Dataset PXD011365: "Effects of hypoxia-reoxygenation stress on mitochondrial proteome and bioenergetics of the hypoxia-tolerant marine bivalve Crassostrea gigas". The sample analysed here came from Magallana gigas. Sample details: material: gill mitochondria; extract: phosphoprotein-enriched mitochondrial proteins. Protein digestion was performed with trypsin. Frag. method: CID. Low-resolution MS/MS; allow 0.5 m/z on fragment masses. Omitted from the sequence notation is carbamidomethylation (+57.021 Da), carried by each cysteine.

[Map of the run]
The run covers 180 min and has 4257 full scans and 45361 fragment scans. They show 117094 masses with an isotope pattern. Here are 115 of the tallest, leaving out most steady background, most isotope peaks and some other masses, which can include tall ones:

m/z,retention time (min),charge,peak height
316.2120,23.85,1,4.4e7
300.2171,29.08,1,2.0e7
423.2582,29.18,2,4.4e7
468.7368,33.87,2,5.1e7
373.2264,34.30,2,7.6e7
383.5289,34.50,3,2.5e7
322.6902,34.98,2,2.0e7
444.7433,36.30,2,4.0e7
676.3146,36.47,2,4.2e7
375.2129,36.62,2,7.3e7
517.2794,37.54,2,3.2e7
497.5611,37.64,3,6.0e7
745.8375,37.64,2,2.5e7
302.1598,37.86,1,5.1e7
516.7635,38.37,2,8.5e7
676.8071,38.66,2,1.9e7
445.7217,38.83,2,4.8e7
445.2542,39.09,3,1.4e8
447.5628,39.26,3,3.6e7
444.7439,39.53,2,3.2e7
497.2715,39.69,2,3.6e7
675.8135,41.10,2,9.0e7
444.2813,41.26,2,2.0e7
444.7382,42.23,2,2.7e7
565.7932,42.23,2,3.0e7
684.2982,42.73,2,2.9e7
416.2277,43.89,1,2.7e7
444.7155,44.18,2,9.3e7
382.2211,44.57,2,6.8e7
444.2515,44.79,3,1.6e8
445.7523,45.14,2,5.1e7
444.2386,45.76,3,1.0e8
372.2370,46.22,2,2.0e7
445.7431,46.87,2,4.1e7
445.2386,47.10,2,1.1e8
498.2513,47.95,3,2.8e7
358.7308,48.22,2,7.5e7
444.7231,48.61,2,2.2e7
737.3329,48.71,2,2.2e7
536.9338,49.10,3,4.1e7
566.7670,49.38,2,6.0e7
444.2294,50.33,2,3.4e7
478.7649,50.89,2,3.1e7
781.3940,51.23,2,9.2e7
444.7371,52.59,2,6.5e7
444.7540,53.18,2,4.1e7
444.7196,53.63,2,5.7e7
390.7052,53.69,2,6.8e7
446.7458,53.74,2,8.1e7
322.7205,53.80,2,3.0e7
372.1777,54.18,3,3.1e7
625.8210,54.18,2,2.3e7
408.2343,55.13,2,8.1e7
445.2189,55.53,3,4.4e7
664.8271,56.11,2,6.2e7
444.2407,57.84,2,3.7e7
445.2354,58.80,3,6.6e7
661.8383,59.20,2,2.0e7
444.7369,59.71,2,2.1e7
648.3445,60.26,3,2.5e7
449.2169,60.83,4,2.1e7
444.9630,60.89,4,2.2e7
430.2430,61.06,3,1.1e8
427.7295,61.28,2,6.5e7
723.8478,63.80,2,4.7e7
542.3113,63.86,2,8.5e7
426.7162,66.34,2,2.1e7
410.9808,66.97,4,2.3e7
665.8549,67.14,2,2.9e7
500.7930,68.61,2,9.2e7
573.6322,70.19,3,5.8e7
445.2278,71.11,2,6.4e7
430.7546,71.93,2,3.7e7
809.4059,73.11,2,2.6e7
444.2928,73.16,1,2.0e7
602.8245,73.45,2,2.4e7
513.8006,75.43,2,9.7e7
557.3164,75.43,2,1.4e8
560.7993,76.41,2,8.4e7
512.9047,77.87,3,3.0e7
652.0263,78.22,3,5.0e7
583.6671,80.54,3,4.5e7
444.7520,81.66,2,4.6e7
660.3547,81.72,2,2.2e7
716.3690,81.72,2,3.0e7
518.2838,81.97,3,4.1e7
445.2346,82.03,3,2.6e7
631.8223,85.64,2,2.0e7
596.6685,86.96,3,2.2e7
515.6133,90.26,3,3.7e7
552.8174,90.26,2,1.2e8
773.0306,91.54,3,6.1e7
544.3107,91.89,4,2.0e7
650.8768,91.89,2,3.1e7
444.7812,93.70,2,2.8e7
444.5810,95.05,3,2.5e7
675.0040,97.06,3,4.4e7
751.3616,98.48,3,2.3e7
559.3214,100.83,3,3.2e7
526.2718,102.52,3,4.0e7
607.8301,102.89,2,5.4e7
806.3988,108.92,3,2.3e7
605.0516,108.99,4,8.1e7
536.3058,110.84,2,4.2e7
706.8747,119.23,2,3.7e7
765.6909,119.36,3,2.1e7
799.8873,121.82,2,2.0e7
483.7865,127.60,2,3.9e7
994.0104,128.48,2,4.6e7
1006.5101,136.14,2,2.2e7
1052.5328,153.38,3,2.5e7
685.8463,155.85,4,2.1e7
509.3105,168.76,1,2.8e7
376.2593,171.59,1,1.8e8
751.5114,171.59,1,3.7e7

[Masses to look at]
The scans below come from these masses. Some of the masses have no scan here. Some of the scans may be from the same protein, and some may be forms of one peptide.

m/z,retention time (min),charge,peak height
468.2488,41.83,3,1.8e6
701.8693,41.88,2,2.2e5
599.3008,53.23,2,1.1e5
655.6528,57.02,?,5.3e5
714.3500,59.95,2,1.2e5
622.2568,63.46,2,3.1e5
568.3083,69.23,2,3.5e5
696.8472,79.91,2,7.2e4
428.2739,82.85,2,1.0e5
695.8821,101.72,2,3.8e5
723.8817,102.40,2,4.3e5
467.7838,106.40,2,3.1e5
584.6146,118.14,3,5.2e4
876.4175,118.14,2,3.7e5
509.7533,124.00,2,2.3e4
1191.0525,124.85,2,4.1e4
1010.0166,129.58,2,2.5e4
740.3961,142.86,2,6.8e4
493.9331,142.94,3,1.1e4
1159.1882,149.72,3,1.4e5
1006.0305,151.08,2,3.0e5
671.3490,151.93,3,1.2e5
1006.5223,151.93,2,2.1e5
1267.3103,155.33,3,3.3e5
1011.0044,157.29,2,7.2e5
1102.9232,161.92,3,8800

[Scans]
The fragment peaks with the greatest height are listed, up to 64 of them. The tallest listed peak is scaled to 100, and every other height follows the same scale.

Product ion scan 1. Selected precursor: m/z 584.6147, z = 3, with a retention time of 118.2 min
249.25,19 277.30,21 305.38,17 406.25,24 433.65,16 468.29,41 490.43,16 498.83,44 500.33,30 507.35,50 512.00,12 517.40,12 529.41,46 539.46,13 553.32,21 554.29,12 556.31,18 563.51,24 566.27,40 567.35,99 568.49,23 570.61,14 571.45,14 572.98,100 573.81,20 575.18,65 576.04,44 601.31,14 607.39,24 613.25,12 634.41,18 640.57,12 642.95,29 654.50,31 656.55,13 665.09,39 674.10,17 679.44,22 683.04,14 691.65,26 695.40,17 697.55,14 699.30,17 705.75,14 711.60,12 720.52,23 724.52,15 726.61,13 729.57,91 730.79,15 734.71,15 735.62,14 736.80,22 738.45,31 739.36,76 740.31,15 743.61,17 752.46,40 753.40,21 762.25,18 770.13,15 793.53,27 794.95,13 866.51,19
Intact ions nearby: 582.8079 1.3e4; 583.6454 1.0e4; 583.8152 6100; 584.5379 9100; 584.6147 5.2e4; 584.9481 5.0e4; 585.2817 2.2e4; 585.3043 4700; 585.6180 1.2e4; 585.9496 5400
Candidate sequences:
- YLEFGEFNGNLYGTK: 0.99
Protein: MAGUK p55 subfamily member 2 (CGI_10022462, K1R4J0, Magallana gigas)
Fragment annotation:
249.25 → a2
277.30 → b2 or b4^2+
305.38 → y3
406.25 → b3
468.29 → y4
507.35 → y9^2+
529.41 → b9^2+
553.32 → b4
642.95 → b11^2+
674.10 → y12^2+
695.40 → y6
724.52 → b12^2+
738.45 → y13^2+
739.36 → b6
740.31 → b6 isotope
752.46 → y7
753.40 → y7 isotope
866.51 → y8

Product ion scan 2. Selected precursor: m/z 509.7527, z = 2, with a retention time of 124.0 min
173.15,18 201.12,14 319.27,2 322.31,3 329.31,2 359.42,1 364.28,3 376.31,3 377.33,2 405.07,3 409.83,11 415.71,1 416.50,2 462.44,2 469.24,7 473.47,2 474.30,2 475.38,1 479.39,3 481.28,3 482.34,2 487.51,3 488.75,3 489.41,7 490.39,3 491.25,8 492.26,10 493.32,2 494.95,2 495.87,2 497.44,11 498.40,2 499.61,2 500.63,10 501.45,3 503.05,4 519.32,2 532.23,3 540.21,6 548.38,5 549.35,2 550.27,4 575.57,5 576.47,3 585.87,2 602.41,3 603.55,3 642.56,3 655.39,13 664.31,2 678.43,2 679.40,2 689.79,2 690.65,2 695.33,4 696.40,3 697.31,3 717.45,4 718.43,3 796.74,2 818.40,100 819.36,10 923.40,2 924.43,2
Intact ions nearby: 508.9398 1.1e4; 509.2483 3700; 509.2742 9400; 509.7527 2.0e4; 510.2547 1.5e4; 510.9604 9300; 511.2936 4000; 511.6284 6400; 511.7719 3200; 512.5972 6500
Candidate sequences:
- SIYDAFFR: 0.99
Protein: Uncharacterized protein (A0A8W8LS03, Magallana gigas)
Fragment annotation:
173.15 → a2
201.12 → b2
322.31 → y2
364.28 → b3
409.83 → y6^2+
469.24 → y3
479.39 → b4
500.63 → prec-H2O^2+
532.23 → b5-H2O
540.21 → y4
550.27 → b5
655.39 → y5
818.40 → y6
819.36 → y6 isotope

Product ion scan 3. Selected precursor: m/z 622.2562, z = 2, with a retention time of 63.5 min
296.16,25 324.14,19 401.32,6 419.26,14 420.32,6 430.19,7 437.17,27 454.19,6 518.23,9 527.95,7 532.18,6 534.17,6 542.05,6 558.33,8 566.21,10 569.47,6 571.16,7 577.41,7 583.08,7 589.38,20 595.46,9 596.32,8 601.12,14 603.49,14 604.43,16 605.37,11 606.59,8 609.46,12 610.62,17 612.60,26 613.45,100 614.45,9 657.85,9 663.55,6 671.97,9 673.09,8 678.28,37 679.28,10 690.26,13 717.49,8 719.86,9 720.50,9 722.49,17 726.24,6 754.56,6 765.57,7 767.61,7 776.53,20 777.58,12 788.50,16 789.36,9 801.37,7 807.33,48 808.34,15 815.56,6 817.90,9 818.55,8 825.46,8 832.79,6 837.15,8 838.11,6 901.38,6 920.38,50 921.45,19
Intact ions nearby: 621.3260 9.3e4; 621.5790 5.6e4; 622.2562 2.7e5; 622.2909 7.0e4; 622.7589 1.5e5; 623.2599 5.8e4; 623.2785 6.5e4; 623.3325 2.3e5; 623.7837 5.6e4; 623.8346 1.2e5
Candidate sequences:
- CYLECVEDR: 0.99
Protein: Uncharacterized protein (A0A8W8KGF7, Magallana gigas)
Fragment annotation:
296.16 → a2
324.14 → b2
419.26 → y3 or b3-H2O
437.17 → b3
518.23 → y4
566.21 → b4
613.45 → prec-H2O^2+
678.28 → y5
679.28 → y5 isotope
726.24 → b5
807.33 → y6
808.34 → y6 isotope
825.46 → b6
920.38 → y7
921.45 → y7 isotope

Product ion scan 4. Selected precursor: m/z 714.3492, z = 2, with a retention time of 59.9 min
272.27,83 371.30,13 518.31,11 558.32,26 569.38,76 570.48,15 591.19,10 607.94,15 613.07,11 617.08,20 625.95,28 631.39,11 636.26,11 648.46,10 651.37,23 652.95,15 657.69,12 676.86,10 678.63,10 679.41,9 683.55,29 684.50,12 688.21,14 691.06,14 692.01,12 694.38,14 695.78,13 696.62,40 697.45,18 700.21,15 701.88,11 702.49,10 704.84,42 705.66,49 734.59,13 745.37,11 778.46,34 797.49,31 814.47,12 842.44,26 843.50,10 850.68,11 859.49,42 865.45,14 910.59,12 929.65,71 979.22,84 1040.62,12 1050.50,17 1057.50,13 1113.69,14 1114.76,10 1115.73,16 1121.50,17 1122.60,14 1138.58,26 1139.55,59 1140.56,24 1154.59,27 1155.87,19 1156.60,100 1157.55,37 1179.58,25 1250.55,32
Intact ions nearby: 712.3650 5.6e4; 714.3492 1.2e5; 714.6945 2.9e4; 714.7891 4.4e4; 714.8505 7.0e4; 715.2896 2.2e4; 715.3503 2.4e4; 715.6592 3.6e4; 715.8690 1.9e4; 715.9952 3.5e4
Candidate sequences:
- ICDELNNPTVPR: 0.99
Protein: Endonuclease/exonuclease/phosphatase family domain-containing protein 1 (A0A8W8JT54, Magallana gigas)
Fragment annotation:
272.27 → y2
371.30 → y3
518.31 → b4
569.38 → y5
570.48 → y5 isotope
631.39 → b5
683.55 → y6
684.50 → y6 isotope
705.66 → prec-H2O^2+
745.37 → b6
797.49 → y7
842.44 → b7-NH3
843.50 → b7-NH3 isotope
859.49 → b7
910.59 → y8
1057.50 → b9
1138.58 → b10-H2O
1139.55 → b10-NH3
1140.56 → b10-NH3 isotope
1154.59 → y10
1156.60 → b10
1157.55 → b10 isotope

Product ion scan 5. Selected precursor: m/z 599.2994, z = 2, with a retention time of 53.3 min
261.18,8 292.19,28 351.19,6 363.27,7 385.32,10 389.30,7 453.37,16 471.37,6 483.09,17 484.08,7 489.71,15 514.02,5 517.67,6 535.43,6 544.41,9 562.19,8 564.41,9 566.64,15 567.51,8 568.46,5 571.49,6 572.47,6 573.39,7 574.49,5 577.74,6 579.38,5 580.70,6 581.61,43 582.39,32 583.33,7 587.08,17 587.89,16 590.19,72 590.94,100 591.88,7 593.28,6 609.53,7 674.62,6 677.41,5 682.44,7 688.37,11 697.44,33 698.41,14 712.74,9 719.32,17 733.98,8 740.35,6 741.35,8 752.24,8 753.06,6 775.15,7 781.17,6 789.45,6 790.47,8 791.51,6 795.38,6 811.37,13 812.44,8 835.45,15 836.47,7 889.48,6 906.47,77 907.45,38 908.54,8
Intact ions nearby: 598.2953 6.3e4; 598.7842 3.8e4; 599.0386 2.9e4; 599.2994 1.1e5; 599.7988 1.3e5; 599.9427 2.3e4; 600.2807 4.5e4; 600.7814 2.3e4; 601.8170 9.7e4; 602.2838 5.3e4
Candidate sequences:
- YQAFNEAINK: 0.99
Protein: Uncharacterized protein (A0A8W8LS03, Magallana gigas)
Fragment annotation:
261.18 → y2
292.19 → b2
363.27 → b3
590.19 → prec-H2O^2+
688.37 → y6
835.45 → y7
836.47 → y7 isotope
889.48 → y8-NH3
906.47 → y8
907.45 → y8 isotope

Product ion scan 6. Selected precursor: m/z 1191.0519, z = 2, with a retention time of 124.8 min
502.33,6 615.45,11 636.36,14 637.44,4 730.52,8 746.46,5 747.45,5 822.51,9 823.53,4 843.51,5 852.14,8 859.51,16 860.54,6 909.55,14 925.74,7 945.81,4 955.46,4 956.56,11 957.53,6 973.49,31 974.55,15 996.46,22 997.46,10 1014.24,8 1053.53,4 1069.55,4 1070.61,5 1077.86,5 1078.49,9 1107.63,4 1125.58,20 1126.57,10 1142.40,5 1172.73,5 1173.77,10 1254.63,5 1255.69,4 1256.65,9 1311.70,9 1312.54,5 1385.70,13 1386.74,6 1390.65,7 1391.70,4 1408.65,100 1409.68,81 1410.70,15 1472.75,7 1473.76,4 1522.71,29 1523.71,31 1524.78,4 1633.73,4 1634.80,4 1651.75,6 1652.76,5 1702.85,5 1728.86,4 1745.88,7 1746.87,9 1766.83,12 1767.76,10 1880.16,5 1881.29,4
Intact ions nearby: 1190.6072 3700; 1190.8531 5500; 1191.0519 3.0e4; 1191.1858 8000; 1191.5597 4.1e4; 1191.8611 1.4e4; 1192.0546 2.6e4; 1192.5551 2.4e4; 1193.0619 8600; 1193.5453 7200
Candidate sequences:
- IIQFLDENPGEESSWCESIK: 0.99
Protein: FYVE, RhoGEF and PH domain-containing protein 1 (A0A8W8LS32, Magallana gigas)
Fragment annotation:
502.33 → b4
615.45 → b5
636.36 → y5
637.44 → y5 isotope
730.52 → b6
822.51 → y6
823.53 → y6 isotope
859.51 → b7
860.54 → b7 isotope
909.55 → y7
955.46 → b8-H2O
956.56 → b8-NH3
957.53 → b8-NH3 isotope
973.49 → b8
974.55 → b8 isotope
996.46 → y8
997.46 → y8 isotope
1014.24 → y17^2+
1053.53 → b9-NH3
1070.61 → b9
1107.63 → y9-H2O
1125.58 → y9
1126.57 → y9 isotope
1254.63 → y10
1255.69 → y10 isotope
1256.65 → b11
1311.70 → y11
1312.54 → y11 isotope
1385.70 → b12
1386.74 → b12 isotope
1390.65 → y12-H2O
1408.65 → y12
1409.68 → y12 isotope
1472.75 → b13
1473.76 → b13 isotope
1522.71 → y13
1523.71 → y13 isotope
1633.73 → y14-H2O
1634.80 → y14-NH3
1651.75 → y14
1652.76 → y14 isotope
1728.86 → b15-NH3
1745.88 → b15
1746.87 → b15 isotope
1766.83 → y15
1767.76 → y15 isotope

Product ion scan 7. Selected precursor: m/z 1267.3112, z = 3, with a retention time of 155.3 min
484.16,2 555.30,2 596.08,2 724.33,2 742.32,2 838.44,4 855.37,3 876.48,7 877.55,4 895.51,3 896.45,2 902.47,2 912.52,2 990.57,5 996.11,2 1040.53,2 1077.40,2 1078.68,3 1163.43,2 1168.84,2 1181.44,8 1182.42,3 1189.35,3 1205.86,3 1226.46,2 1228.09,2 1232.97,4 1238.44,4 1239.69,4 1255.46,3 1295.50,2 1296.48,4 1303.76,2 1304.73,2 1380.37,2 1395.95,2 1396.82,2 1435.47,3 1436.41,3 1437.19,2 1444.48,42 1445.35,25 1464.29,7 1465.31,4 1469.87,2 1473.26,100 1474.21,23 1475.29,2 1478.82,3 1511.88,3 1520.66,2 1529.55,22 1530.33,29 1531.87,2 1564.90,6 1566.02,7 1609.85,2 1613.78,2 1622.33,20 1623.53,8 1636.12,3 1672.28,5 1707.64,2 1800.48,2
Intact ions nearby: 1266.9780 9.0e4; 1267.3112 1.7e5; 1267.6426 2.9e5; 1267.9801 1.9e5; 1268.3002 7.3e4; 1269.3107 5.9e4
Candidate sequences:
- LASDAVNALGPSLDDN(deam)EQAQELEDILSNPHIGALLR: 0.35
- LASDAVNALGPSLDDNEQAQ(deam)ELEDILSNPHIGALLR: 0.20
- LASDAVNALGPSLDDNEQ(deam)AQELEDILSNPHIGALLR: 0.15
- LASDAVNALGPSLDDNEQAQELEDILSN(deam)PHIGALLR: 0.15
- other: 0.15
Positional isomers that this scan does not fully resolve.
Protein: MAGUK p55 subfamily member 2 (CGI_10022462, K1R4J0, Magallana gigas)
Fragment annotation, taking the likeliest candidate:
838.44 → b9-NH3
855.37 → b9
876.48 → y8
877.55 → y8 isotope
990.57 → y9
1238.44 → y22^2+
1444.48 → y26^2+
1464.29 → y27-H2O^2+
1473.26 → y27^2+
1529.55 → y28^2+
1622.33 → y30^2+
1636.12 → b31^2+
1707.64 → y32^2+

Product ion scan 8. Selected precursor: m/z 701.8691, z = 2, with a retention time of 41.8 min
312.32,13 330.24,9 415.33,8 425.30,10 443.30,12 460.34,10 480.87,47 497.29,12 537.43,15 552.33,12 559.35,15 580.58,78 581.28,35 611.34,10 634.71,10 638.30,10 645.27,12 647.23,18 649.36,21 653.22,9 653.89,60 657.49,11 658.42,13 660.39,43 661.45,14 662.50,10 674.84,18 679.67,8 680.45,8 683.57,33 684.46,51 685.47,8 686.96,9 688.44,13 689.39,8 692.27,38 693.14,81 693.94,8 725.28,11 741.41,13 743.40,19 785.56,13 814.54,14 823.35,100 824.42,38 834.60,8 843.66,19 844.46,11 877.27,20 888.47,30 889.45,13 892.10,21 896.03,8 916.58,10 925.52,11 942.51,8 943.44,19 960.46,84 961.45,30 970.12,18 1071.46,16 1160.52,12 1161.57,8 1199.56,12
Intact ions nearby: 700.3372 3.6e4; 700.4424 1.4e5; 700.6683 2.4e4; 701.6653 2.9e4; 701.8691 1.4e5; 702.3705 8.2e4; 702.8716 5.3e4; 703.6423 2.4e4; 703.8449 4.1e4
Candidate sequences:
- LESIHYTVQQGK: 0.99
Protein: MAGUK p55 subfamily member 2 (CGI_10022462, K1R4J0, Magallana gigas)
Fragment annotation:
330.24 → b3
415.33 → a4
425.30 → b4-H2O
443.30 → b4
460.34 → y4
480.87 → y8^2+
537.43 → y9^2+
552.33 → a5
559.35 → y5
581.28 → y10^2+
645.27 → y11^2+
660.39 → y6
661.45 → y6 isotope
693.14 → prec-H2O^2+
725.28 → b6-H2O
743.40 → b6
823.35 → y7
824.42 → y7 isotope
925.52 → b8-H2O
942.51 → y8-H2O
943.44 → b8
960.46 → y8
961.45 → y8 isotope
1071.46 → b9
1160.52 → y10
1161.57 → y10 isotope
1199.56 → b10

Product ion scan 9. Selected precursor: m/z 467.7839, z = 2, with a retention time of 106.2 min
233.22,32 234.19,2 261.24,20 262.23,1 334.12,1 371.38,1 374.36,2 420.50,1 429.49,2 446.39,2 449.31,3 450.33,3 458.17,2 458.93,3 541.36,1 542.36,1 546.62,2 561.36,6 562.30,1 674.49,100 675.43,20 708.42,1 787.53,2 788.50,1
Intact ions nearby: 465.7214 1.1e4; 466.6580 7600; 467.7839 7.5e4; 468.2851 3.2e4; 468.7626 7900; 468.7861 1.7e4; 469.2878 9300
Candidate sequences:
- FILDSVIK: 0.90
- FILSDVLK: 0.10
More than one peptide fits the precursor and some of the fragments.
Protein: Globin domain-containing protein (A0A8W8HXH7, Magallana gigas)
Fragment annotation, taking the likeliest candidate:
233.22 → a2
261.24 → b2
458.93 → prec-H2O^2+
561.36 → y5
562.30 → y5 isotope
674.49 → y6
675.43 → b6
787.53 → y7

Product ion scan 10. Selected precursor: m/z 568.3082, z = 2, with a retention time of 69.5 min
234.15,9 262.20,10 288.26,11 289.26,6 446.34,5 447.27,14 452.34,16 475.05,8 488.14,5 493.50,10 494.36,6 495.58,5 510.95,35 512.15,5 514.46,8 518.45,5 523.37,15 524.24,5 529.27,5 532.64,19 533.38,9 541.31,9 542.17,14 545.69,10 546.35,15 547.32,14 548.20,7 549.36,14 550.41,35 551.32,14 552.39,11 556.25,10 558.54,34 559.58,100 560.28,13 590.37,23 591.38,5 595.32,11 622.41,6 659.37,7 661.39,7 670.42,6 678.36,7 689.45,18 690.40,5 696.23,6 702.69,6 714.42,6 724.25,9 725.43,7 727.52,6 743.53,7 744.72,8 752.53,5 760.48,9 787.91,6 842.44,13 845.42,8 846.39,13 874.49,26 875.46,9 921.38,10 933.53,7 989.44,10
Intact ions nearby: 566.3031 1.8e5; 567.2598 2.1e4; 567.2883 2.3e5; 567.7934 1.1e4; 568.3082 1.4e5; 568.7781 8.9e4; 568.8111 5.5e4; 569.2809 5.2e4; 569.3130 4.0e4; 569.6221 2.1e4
Candidate sequences:
- NFNAVGSLVSK: 0.99
Protein: Vacuolar protein sorting-associated protein 33A (A0A8W8JS60, Magallana gigas)
Fragment annotation:
234.15 → y2 or a2
262.20 → b2
446.34 → y4
447.27 → b4
529.27 → b5-NH3
533.38 → y5
546.35 → b5
559.58 → prec-H2O^2+
590.37 → y6
591.38 → y6 isotope
689.45 → y7
690.40 → b7
743.53 → y8-NH3
760.48 → y8
874.49 → y9
875.46 → y9 isotope
989.44 → b10

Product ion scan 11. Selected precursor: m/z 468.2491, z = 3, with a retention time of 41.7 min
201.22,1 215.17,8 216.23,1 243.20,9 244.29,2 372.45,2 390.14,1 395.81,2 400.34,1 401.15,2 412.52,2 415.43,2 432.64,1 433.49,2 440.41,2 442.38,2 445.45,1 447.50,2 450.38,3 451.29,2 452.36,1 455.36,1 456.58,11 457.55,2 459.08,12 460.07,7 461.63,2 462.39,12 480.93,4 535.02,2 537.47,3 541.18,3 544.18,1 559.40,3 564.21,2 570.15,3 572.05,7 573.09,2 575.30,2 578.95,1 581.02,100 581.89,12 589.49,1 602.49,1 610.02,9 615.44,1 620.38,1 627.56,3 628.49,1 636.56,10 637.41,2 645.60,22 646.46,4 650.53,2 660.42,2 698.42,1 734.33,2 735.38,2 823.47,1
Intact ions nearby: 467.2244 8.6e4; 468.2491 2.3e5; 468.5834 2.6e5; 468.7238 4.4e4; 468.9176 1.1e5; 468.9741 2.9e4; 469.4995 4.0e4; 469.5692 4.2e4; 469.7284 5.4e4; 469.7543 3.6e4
The same neutral mass as scan 8, at another charge and at about the same time. Recurring here: that scan's y5, y6, y8^2+, y9^2+, y10^2+ and y11^2+.
Candidate sequences:
- LESIHYTVQQGK: 0.99
Protein: MAGUK p55 subfamily member 2 (CGI_10022462, K1R4J0, Magallana gigas)
Fragment annotation:
215.17 → a2
243.20 → b2
412.52 → y7^2+
462.39 → prec-H2O^3+
480.93 → y8^2+
537.47 → y9^2+
559.40 → y5
581.02 → y10^2+
636.56 → y11-H2O^2+
645.60 → y11^2+
660.42 → y6

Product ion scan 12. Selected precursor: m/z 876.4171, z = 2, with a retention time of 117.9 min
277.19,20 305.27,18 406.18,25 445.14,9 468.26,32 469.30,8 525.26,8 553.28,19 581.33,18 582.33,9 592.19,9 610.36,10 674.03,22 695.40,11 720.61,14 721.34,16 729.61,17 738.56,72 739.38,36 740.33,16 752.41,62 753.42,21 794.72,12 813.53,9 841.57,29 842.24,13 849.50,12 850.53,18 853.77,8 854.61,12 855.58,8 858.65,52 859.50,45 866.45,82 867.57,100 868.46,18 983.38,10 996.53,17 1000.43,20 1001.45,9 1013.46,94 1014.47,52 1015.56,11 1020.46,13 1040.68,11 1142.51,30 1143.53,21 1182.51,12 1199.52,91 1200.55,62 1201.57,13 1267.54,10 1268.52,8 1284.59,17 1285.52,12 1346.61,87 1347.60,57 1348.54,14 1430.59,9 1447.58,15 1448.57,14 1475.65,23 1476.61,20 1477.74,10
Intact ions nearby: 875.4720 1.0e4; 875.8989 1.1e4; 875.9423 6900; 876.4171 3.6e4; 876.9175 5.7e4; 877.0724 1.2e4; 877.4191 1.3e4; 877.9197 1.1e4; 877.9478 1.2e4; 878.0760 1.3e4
Same neutral mass as scan 1, in a different charge state and at about the same time. Shared peaks include scan 1's b4, y3, y4, y6, y7, y8, y12^2+ and y13^2+.
Candidate sequences:
- YLEFGEFNGNLYGTK: 0.99
Protein: MAGUK p55 subfamily member 2 (CGI_10022462, K1R4J0, Magallana gigas)
Fragment annotation:
277.19 → b2
305.27 → y3
406.18 → b3
468.26 → y4
469.30 → y4 isotope
525.26 → a4
553.28 → b4
581.33 → y5
592.19 → b5-H2O
610.36 → b5
674.03 → y12^2+
695.40 → y6
721.34 → b6-H2O
738.56 → y13^2+
752.41 → y7
753.42 → y7 isotope
866.45 → y8
867.57 → prec-H2O^2+
983.38 → b8-NH3
1000.43 → b8
1001.45 → b8 isotope
1013.46 → y9
1014.47 → y9 isotope
1142.51 → y10
1143.53 → y10 isotope
1182.51 → y11-NH3
1199.52 → y11
1200.55 → y11 isotope
1267.54 → b11-NH3
1268.52 → b11-NH3 isotope
1284.59 → b11
1285.52 → b11 isotope
1346.61 → y12
1347.60 → y12 isotope
1430.59 → b12-NH3
1447.58 → b12
1448.57 → b12 isotope
1475.65 → y13
1476.61 → y13 isotope

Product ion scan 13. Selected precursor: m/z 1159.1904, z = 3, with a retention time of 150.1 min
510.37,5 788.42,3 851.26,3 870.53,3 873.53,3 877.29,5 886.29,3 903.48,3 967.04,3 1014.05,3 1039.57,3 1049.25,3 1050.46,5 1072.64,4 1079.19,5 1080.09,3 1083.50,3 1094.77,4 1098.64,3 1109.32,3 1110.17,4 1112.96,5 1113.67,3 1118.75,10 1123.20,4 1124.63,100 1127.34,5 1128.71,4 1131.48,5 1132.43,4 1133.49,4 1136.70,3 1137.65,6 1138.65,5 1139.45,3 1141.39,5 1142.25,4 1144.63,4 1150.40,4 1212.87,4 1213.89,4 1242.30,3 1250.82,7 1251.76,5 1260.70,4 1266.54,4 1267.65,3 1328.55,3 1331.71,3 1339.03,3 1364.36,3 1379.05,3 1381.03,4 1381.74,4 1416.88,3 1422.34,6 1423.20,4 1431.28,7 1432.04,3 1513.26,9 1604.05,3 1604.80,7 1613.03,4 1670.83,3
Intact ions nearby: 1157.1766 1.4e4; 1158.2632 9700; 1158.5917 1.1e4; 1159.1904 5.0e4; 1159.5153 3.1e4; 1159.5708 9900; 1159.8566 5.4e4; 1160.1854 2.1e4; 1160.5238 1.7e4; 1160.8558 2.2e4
Candidate sequences: no peptide assigned

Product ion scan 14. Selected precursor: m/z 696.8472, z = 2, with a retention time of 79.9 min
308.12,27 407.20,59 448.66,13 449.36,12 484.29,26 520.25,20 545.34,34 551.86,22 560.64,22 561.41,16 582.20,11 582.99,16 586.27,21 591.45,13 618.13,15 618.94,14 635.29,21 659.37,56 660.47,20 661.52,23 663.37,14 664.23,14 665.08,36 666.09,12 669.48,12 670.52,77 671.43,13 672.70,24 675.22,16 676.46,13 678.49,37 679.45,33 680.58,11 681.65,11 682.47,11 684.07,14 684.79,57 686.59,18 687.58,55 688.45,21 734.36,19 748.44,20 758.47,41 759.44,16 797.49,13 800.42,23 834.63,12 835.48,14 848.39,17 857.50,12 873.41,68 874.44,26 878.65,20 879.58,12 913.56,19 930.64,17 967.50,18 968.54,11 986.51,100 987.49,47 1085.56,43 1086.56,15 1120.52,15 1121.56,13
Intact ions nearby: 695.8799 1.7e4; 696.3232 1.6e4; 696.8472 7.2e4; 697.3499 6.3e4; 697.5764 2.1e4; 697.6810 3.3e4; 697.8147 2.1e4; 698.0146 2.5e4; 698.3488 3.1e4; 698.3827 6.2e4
Candidate sequences:
- M(ox)CVLDVNPTSLK: 0.99
Protein: MAGUK p55 subfamily member 2 (CGI_10022462, K1R4J0, Magallana gigas)
Fragment annotation:
308.12 → b2
407.20 → b3
520.25 → b4
545.34 → y5
635.29 → b5
659.37 → y6
660.47 → y6 isotope
687.58 → prec-H2O^2+
734.36 → b6
758.47 → y7
759.44 → y7 isotope
848.39 → b7
873.41 → y8
874.44 → y8 isotope
986.51 → y9
987.49 → y9 isotope
1085.56 → y10
1086.56 → y10 isotope

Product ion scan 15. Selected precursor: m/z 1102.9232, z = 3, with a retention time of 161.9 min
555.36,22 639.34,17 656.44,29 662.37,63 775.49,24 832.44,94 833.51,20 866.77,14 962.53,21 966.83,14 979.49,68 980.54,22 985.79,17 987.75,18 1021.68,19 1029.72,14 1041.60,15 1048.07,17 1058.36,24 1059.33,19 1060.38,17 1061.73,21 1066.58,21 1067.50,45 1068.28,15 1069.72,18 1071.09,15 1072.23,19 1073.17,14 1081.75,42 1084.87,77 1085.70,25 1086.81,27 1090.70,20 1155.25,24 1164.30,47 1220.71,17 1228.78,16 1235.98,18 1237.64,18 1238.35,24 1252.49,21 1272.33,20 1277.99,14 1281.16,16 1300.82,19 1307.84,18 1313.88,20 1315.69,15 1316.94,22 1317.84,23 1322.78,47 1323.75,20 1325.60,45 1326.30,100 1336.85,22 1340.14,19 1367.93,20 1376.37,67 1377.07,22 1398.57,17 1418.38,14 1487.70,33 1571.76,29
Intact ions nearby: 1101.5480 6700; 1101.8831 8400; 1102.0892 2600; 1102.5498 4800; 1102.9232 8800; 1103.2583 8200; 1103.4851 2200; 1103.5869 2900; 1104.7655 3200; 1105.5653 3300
Candidate sequences:
- NVDLLTPLLSQLTYDGLIDEIFGINNTSVK with an M+1 precursor: 0.90
Protein: Vacuolar protein sorting-associated protein 33A (A0A8W8JS60, Magallana gigas)
Fragment annotation:
555.36 → b5
639.34 → b6-NH3
656.44 → b6
662.37 → y6
775.49 → y7
832.44 → y8
833.51 → y8 isotope
962.53 → b9-NH3 or y9-NH3
979.49 → y9
980.54 → y9 isotope
985.79 → b18^2+
1066.58 → b10
1155.25 → b21-H2O^2+ or y21-H2O^2+
1164.30 → y21^2+ or b21^2+
1220.71 → y22^2+
1228.78 → b22-H2O^2+
1237.64 → b22^2+
1307.84 → b12
1313.88 → b24-H2O^2+
1322.78 → b24^2+
1325.60 → y24^2+
1336.85 → y12
1376.37 → y25^2+
1487.70 → b27^2+

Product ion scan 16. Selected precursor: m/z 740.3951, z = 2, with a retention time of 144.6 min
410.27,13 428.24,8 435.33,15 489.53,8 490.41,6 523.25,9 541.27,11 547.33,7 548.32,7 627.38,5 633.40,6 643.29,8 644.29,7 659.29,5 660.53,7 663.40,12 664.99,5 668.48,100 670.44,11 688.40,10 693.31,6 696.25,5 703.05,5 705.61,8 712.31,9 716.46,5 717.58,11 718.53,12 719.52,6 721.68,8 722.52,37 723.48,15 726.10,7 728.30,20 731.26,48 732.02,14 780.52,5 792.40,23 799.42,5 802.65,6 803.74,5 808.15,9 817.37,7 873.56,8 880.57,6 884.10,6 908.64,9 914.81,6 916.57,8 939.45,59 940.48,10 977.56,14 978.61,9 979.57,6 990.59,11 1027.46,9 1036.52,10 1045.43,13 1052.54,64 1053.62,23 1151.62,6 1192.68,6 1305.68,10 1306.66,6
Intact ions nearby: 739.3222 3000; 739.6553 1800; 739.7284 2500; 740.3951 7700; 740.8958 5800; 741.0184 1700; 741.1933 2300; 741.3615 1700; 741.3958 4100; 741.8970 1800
Candidate sequences:
- GSPSVIFEDIFIR: 0.99
Protein: Uncharacterized protein (A0A8W8IAR9, Magallana gigas)
Fragment annotation:
410.27 → b5-H2O
428.24 → b5
435.33 → y3
523.25 → b6-H2O
541.27 → b6
548.32 → y4
663.40 → y5
668.48 → y11^2+
688.40 → b7
731.26 → prec-H2O^2+
792.40 → y6
799.42 → b8-H2O
817.37 → b8
939.45 → y7
940.48 → y7 isotope
1027.46 → b10-H2O
1045.43 → b10
1052.54 → y8
1053.62 → y8 isotope
1151.62 → y9
1192.68 → b11
1305.68 → b12
1306.66 → b12 isotope

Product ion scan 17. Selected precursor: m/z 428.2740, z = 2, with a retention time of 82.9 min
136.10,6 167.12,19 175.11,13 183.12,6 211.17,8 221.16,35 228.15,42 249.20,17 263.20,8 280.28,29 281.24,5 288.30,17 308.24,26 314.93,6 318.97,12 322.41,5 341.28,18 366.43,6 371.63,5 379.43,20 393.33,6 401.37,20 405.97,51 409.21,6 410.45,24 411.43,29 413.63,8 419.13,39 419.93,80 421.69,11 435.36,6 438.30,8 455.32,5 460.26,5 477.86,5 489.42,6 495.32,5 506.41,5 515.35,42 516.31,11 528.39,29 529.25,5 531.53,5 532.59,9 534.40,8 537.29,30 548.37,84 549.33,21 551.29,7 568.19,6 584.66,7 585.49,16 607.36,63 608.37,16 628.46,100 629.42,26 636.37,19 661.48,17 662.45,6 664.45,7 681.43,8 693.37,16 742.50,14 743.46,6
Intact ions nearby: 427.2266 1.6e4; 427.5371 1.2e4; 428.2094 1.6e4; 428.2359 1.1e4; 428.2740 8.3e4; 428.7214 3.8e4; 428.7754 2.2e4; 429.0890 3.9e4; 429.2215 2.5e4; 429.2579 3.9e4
Candidate sequences:
- LNLNLLR: 0.98
Protein: Vacuolar protein sorting-associated protein 33A (A0A8W8JS60, Magallana gigas)
Fragment annotation:
175.11 → y1
211.17 → b2-NH3
228.15 → b2
288.30 → y2
314.93 → y5^2+
341.28 → b3
401.37 → y3
419.13 → prec-H2O^2+
438.30 → b4-NH3
455.32 → b4
515.35 → y4
516.31 → y4 isotope
551.29 → b5-NH3
628.46 → y5
629.42 → y5 isotope
664.45 → b6-NH3
681.43 → b6
742.50 → y6
743.46 → y6 isotope

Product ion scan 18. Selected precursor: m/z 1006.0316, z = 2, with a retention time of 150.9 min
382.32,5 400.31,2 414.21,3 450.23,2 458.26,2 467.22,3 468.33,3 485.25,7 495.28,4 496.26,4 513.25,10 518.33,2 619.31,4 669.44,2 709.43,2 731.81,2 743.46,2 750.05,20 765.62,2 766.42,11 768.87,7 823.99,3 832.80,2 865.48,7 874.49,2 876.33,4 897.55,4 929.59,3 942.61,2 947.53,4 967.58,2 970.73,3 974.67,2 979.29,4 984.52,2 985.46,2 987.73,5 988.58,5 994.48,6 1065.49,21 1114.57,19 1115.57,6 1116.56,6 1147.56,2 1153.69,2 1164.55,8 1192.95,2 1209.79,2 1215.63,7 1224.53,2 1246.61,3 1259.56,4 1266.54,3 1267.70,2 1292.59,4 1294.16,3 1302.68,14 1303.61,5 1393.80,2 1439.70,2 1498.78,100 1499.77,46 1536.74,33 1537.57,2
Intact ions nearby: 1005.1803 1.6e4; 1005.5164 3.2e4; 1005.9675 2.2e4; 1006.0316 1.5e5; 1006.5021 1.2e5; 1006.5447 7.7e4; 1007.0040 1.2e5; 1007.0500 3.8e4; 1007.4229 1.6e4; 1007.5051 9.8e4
Candidate sequences:
- EVNGIPVSTPEQLMDIIR: 0.90
Protein: MAGUK p55 subfamily member 2 (CGI_10022462, K1R4J0, Magallana gigas)
Fragment annotation:
485.25 → a5
495.28 → b5-H2O
513.25 → b5
709.43 → b7
750.05 → y13^2+
897.55 → b9
994.48 → b10
1114.57 → y9
1115.57 → y9 isotope
1215.63 → y10
1302.68 → y11
1303.61 → y11 isotope
1498.78 → y13
1499.77 → y13 isotope

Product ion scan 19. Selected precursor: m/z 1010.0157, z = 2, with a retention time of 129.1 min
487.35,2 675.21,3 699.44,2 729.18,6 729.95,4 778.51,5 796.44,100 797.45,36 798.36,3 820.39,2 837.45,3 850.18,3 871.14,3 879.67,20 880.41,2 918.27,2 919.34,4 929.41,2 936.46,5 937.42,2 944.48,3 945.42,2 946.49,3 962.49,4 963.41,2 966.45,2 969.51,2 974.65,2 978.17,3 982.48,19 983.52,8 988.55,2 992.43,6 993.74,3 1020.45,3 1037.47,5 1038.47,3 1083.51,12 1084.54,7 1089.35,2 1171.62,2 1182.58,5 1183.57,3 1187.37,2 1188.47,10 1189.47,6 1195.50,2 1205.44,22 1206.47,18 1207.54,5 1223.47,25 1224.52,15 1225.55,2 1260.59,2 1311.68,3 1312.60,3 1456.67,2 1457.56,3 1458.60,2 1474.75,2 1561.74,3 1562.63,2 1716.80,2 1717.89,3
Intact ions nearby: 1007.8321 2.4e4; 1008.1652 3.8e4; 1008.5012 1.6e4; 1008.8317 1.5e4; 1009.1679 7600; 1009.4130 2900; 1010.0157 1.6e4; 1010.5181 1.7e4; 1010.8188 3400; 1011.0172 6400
Candidate sequences:
- NFPVSYEVTWPPDAIGVK: 0.99
Protein: Uncharacterized protein (A0A8W8IAR9, Magallana gigas)
Fragment annotation:
487.35 → y5
699.44 → y7
778.51 → y8-H2O
796.44 → y8
797.45 → y8 isotope
837.45 → b7
879.67 → y16^2+
918.27 → b8-H2O
919.34 → b8-NH3
936.46 → b8
937.42 → b8 isotope
982.48 → y9
983.52 → y9 isotope
1020.45 → b9-NH3
1037.47 → b9
1038.47 → b9 isotope
1083.51 → y10
1084.54 → y10 isotope
1182.58 → y11
1183.57 → y11 isotope
1205.44 → b10-H2O
1223.47 → b10
1224.52 → b10 isotope
1311.68 → y12
1312.60 → y12 isotope
1456.67 → y13-H2O
1561.74 → y14
1562.63 → y14 isotope
1716.80 → b15

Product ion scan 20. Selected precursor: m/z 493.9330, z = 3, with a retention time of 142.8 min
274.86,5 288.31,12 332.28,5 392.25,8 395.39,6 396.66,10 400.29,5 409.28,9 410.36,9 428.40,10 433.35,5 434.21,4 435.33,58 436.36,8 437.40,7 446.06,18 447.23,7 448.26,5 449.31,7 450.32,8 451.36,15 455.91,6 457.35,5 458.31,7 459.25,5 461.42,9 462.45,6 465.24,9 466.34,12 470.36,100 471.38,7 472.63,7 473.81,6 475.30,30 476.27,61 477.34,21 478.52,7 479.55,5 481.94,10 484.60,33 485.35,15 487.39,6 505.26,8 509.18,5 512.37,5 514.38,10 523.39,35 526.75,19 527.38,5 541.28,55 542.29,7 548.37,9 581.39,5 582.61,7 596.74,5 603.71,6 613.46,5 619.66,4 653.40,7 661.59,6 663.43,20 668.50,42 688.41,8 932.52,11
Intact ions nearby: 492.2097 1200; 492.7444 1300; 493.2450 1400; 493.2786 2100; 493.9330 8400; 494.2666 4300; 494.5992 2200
The same neutral mass as scan 16, in a different charge state, but 2 min earlier. Shared peaks include scan 16's b5, b6, b7, y3, y4, y5 and y11^2+.
Candidate sequences:
- GSPSVIFEDIFIR: 0.99
Protein: Uncharacterized protein (A0A8W8IAR9, Magallana gigas)
Fragment annotation:
288.31 → y2
396.66 → y6^2+
409.28 → b8^2+
410.36 → b5-H2O
428.40 → b5
435.33 → y3
436.36 → y3 isotope
461.42 → y7-H2O^2+
470.36 → y7^2+
514.38 → b10-H2O^2+
523.39 → b10^2+
526.75 → y8^2+
541.28 → b6
542.29 → b6 isotope
548.37 → y4
653.40 → b12^2+
663.43 → y5
668.50 → y11^2+
688.41 → b7
932.52 → b9

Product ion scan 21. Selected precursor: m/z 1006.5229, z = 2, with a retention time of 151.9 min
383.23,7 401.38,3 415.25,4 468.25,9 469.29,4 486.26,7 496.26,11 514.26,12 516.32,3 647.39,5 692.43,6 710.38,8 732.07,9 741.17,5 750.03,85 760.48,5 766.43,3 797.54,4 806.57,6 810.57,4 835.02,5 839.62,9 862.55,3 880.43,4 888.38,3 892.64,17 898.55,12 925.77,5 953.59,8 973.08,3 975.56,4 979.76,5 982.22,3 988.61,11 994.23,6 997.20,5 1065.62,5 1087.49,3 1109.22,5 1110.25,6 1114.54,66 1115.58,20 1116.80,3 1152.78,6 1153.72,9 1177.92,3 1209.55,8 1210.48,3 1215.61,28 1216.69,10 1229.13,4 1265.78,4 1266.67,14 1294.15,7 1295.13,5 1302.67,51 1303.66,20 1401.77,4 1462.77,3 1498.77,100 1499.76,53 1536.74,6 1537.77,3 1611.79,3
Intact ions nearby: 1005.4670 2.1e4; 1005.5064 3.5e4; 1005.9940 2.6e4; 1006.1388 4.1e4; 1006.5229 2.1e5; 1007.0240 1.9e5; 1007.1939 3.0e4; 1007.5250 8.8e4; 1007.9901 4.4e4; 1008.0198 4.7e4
Compared with scan 18, the neutral mass is about 0.98 Da heavier. Shared peaks include scan 18's y9, y10, y11, y13 and y13^2+.
Candidate sequences:
- EVN(deam)GIPVSTPEQLMDIIR: 0.95
Protein: MAGUK p55 subfamily member 2 (CGI_10022462, K1R4J0, Magallana gigas)
Fragment annotation:
401.38 → y3
486.26 → a5
496.26 → b5-H2O
514.26 → b5
516.32 → y4
647.39 → y5
710.38 → b7
750.03 → y13^2+
760.48 → y6
806.57 → y14^2+
835.02 → y15^2+
880.43 → b9-H2O
888.38 → y7
892.64 → y16^2+
898.55 → b9
1114.54 → y9
1115.58 → y9 isotope
1215.61 → y10
1216.69 → y10 isotope
1302.67 → y11
1303.66 → y11 isotope
1401.77 → y12
1498.77 → y13
1499.76 → y13 isotope

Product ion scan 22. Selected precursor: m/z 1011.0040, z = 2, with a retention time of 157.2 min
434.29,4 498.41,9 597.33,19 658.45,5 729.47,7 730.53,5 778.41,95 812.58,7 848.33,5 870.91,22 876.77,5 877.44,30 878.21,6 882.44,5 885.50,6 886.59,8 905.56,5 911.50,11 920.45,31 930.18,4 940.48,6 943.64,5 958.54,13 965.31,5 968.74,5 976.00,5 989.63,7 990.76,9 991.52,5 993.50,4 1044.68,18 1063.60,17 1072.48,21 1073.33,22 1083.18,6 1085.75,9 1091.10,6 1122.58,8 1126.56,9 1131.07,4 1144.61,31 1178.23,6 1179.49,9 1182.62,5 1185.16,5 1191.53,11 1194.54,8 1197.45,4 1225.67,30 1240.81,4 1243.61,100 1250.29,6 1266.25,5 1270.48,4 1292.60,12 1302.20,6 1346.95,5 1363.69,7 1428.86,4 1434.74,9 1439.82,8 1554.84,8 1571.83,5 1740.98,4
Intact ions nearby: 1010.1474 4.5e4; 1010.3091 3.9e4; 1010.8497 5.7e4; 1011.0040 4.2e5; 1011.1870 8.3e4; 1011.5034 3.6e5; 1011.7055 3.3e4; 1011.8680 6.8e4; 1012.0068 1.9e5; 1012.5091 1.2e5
Candidate sequences:
- ALSDLSAATQWVPVDWVY: 0.99
Protein: MAGUK p55 subfamily member 2 (CGI_10022462, K1R4J0, Magallana gigas)
Fragment annotation:
658.45 → b7
729.47 → b8
778.41 → y6
812.58 → b9-H2O
877.44 → y7
940.48 → b10-H2O
958.54 → b10
1063.60 → y8
1126.56 → b11-H2O
1144.61 → b11
1191.53 → y9
1225.67 → b12-H2O
1243.61 → b12
1292.60 → y10
1363.69 → y11
1434.74 → y12
1439.82 → b14
1554.84 → b15
1740.98 → b16

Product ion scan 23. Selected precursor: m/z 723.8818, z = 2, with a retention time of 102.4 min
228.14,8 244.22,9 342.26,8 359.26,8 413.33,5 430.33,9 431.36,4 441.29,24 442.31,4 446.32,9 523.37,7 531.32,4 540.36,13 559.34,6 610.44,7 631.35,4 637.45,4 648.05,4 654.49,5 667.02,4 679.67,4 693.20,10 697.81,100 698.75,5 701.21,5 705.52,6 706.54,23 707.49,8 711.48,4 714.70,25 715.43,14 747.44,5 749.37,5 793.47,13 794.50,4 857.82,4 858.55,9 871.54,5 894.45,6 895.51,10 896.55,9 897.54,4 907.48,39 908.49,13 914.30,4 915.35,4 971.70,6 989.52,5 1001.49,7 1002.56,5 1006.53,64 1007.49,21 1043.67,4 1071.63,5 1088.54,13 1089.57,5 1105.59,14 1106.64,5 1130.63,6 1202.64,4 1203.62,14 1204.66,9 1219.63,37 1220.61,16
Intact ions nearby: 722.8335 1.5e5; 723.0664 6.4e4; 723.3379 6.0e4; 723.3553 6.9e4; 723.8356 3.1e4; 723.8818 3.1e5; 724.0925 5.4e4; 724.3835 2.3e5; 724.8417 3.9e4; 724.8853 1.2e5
Candidate sequences:
- NINVVNSFLSDPK: 0.99
Protein: Uncharacterized protein (A0A8W8MR14, Magallana gigas)
Fragment annotation:
228.14 → b2
244.22 → y2
342.26 → b3
359.26 → y3
413.33 → a4
441.29 → b4
442.31 → b4 isotope
446.32 → y4
523.37 → b5-NH3
540.36 → b5
559.34 → y5
610.44 → y11^2+
637.45 → b6-NH3
654.49 → b6
667.02 → y12^2+
706.54 → y6
707.49 → y6 isotope
714.70 → prec-H2O^2+
793.47 → y7
794.50 → y7 isotope
871.54 → b8-NH3
907.48 → y8
908.49 → y8 isotope
989.52 → y9-NH3
1001.49 → b9
1002.56 → b9 isotope
1006.53 → y9
1007.49 → y9 isotope
1071.63 → b10-NH3
1088.54 → b10
1089.57 → b10 isotope
1105.59 → y10
1106.64 → y10 isotope
1202.64 → y11-NH3
1203.62 → b11
1204.66 → b11 isotope
1219.63 → y11
1220.61 → y11 isotope

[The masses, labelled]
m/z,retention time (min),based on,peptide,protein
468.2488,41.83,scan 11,LESIHYTVQQGK,MAGUK p55 subfamily member 2 (K1R4J0)
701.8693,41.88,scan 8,LESIHYTVQQGK,MAGUK p55 subfamily member 2 (K1R4J0)
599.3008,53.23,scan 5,YQAFNEAINK,Uncharacterized protein (A0A8W8LS03)
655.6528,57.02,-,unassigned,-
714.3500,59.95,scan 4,ICDELNNPTVPR,Endonuclease/exonuclease/phosphatase family domain-containing protein 1 (A0A8W8JT54)
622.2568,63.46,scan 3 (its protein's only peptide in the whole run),CYLECVEDR,Uncharacterized protein (A0A8W8KGF7) (rests on one peptide)
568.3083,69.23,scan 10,NFNAVGSLVSK,Vacuolar protein sorting-associated protein 33A (A0A8W8JS60)
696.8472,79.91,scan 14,M(ox)CVLDVNPTSLK,MAGUK p55 subfamily member 2 (K1R4J0)
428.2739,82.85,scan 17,LNLNLLR,Vacuolar protein sorting-associated protein 33A (A0A8W8JS60)
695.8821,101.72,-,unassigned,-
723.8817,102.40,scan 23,NINVVNSFLSDPK,Uncharacterized protein (A0A8W8MR14)
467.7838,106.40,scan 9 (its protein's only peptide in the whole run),FILDSVIK,Globin domain-containing protein (A0A8W8HXH7) (rests on one peptide)
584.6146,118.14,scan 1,YLEFGEFNGNLYGTK,MAGUK p55 subfamily member 2 (K1R4J0)
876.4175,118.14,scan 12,YLEFGEFNGNLYGTK,MAGUK p55 subfamily member 2 (K1R4J0)
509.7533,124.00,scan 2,SIYDAFFR,Uncharacterized protein (A0A8W8LS03)
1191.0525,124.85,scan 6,IIQFLDENPGEESSWCESIK,"FYVE, RhoGEF and PH domain-containing protein 1 (A0A8W8LS32)"
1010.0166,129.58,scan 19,NFPVSYEVTWPPDAIGVK,Uncharacterized protein (A0A8W8IAR9)
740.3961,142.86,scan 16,GSPSVIFEDIFIR,Uncharacterized protein (A0A8W8IAR9)
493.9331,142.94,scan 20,GSPSVIFEDIFIR,Uncharacterized protein (A0A8W8IAR9)
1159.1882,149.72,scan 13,unassigned,-
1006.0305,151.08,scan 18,EVNGIPVSTPEQLMDIIR,MAGUK p55 subfamily member 2 (K1R4J0)
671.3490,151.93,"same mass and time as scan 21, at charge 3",EVN(deam)GIPVSTPEQLMDIIR,MAGUK p55 subfamily member 2 (K1R4J0)
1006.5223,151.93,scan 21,EVN(deam)GIPVSTPEQLMDIIR,MAGUK p55 subfamily member 2 (K1R4J0)
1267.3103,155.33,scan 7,LASDAVNALGPSLDDN(deam)EQAQELEDILSNPHIGALLR (site uncertain),MAGUK p55 subfamily member 2 (K1R4J0)
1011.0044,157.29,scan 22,ALSDLSAATQWVPVDWVY,MAGUK p55 subfamily member 2 (K1R4J0)
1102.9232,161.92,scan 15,NVDLLTPLLSQLTYDGLIDEIFGINNTSVK with an M+1 precursor,Vacuolar protein sorting-associated protein 33A (A0A8W8JS60)

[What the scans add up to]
- Scans 1, 7, 8, 11, 12, 14, 18, 21 and 22: 6 peptides of MAGUK p55 subfamily member 2 (CGI_10022462, K1R4J0, Magallana gigas). These scans cover residues 336-371, 458-475, 741-779 and 867-884 of its 884 residues.
- Scans 2 and 5: 2 peptides of Uncharacterized protein (A0A8W8LS03, Magallana gigas). These scans cover residues 343-350 and 667-676 of its 925 residues.
- Scans 10, 15 and 17: 3 peptides of Vacuolar protein sorting-associated protein 33A (A0A8W8JS60, Magallana gigas). These scans cover residues 12-18, 236-265 and 304-314 of its 610 residues.
- Scans 16, 19 and 20: 2 peptides of Uncharacterized protein (A0A8W8IAR9, Magallana gigas). These scans cover residues 42-59 and 75-87 of its 173 residues.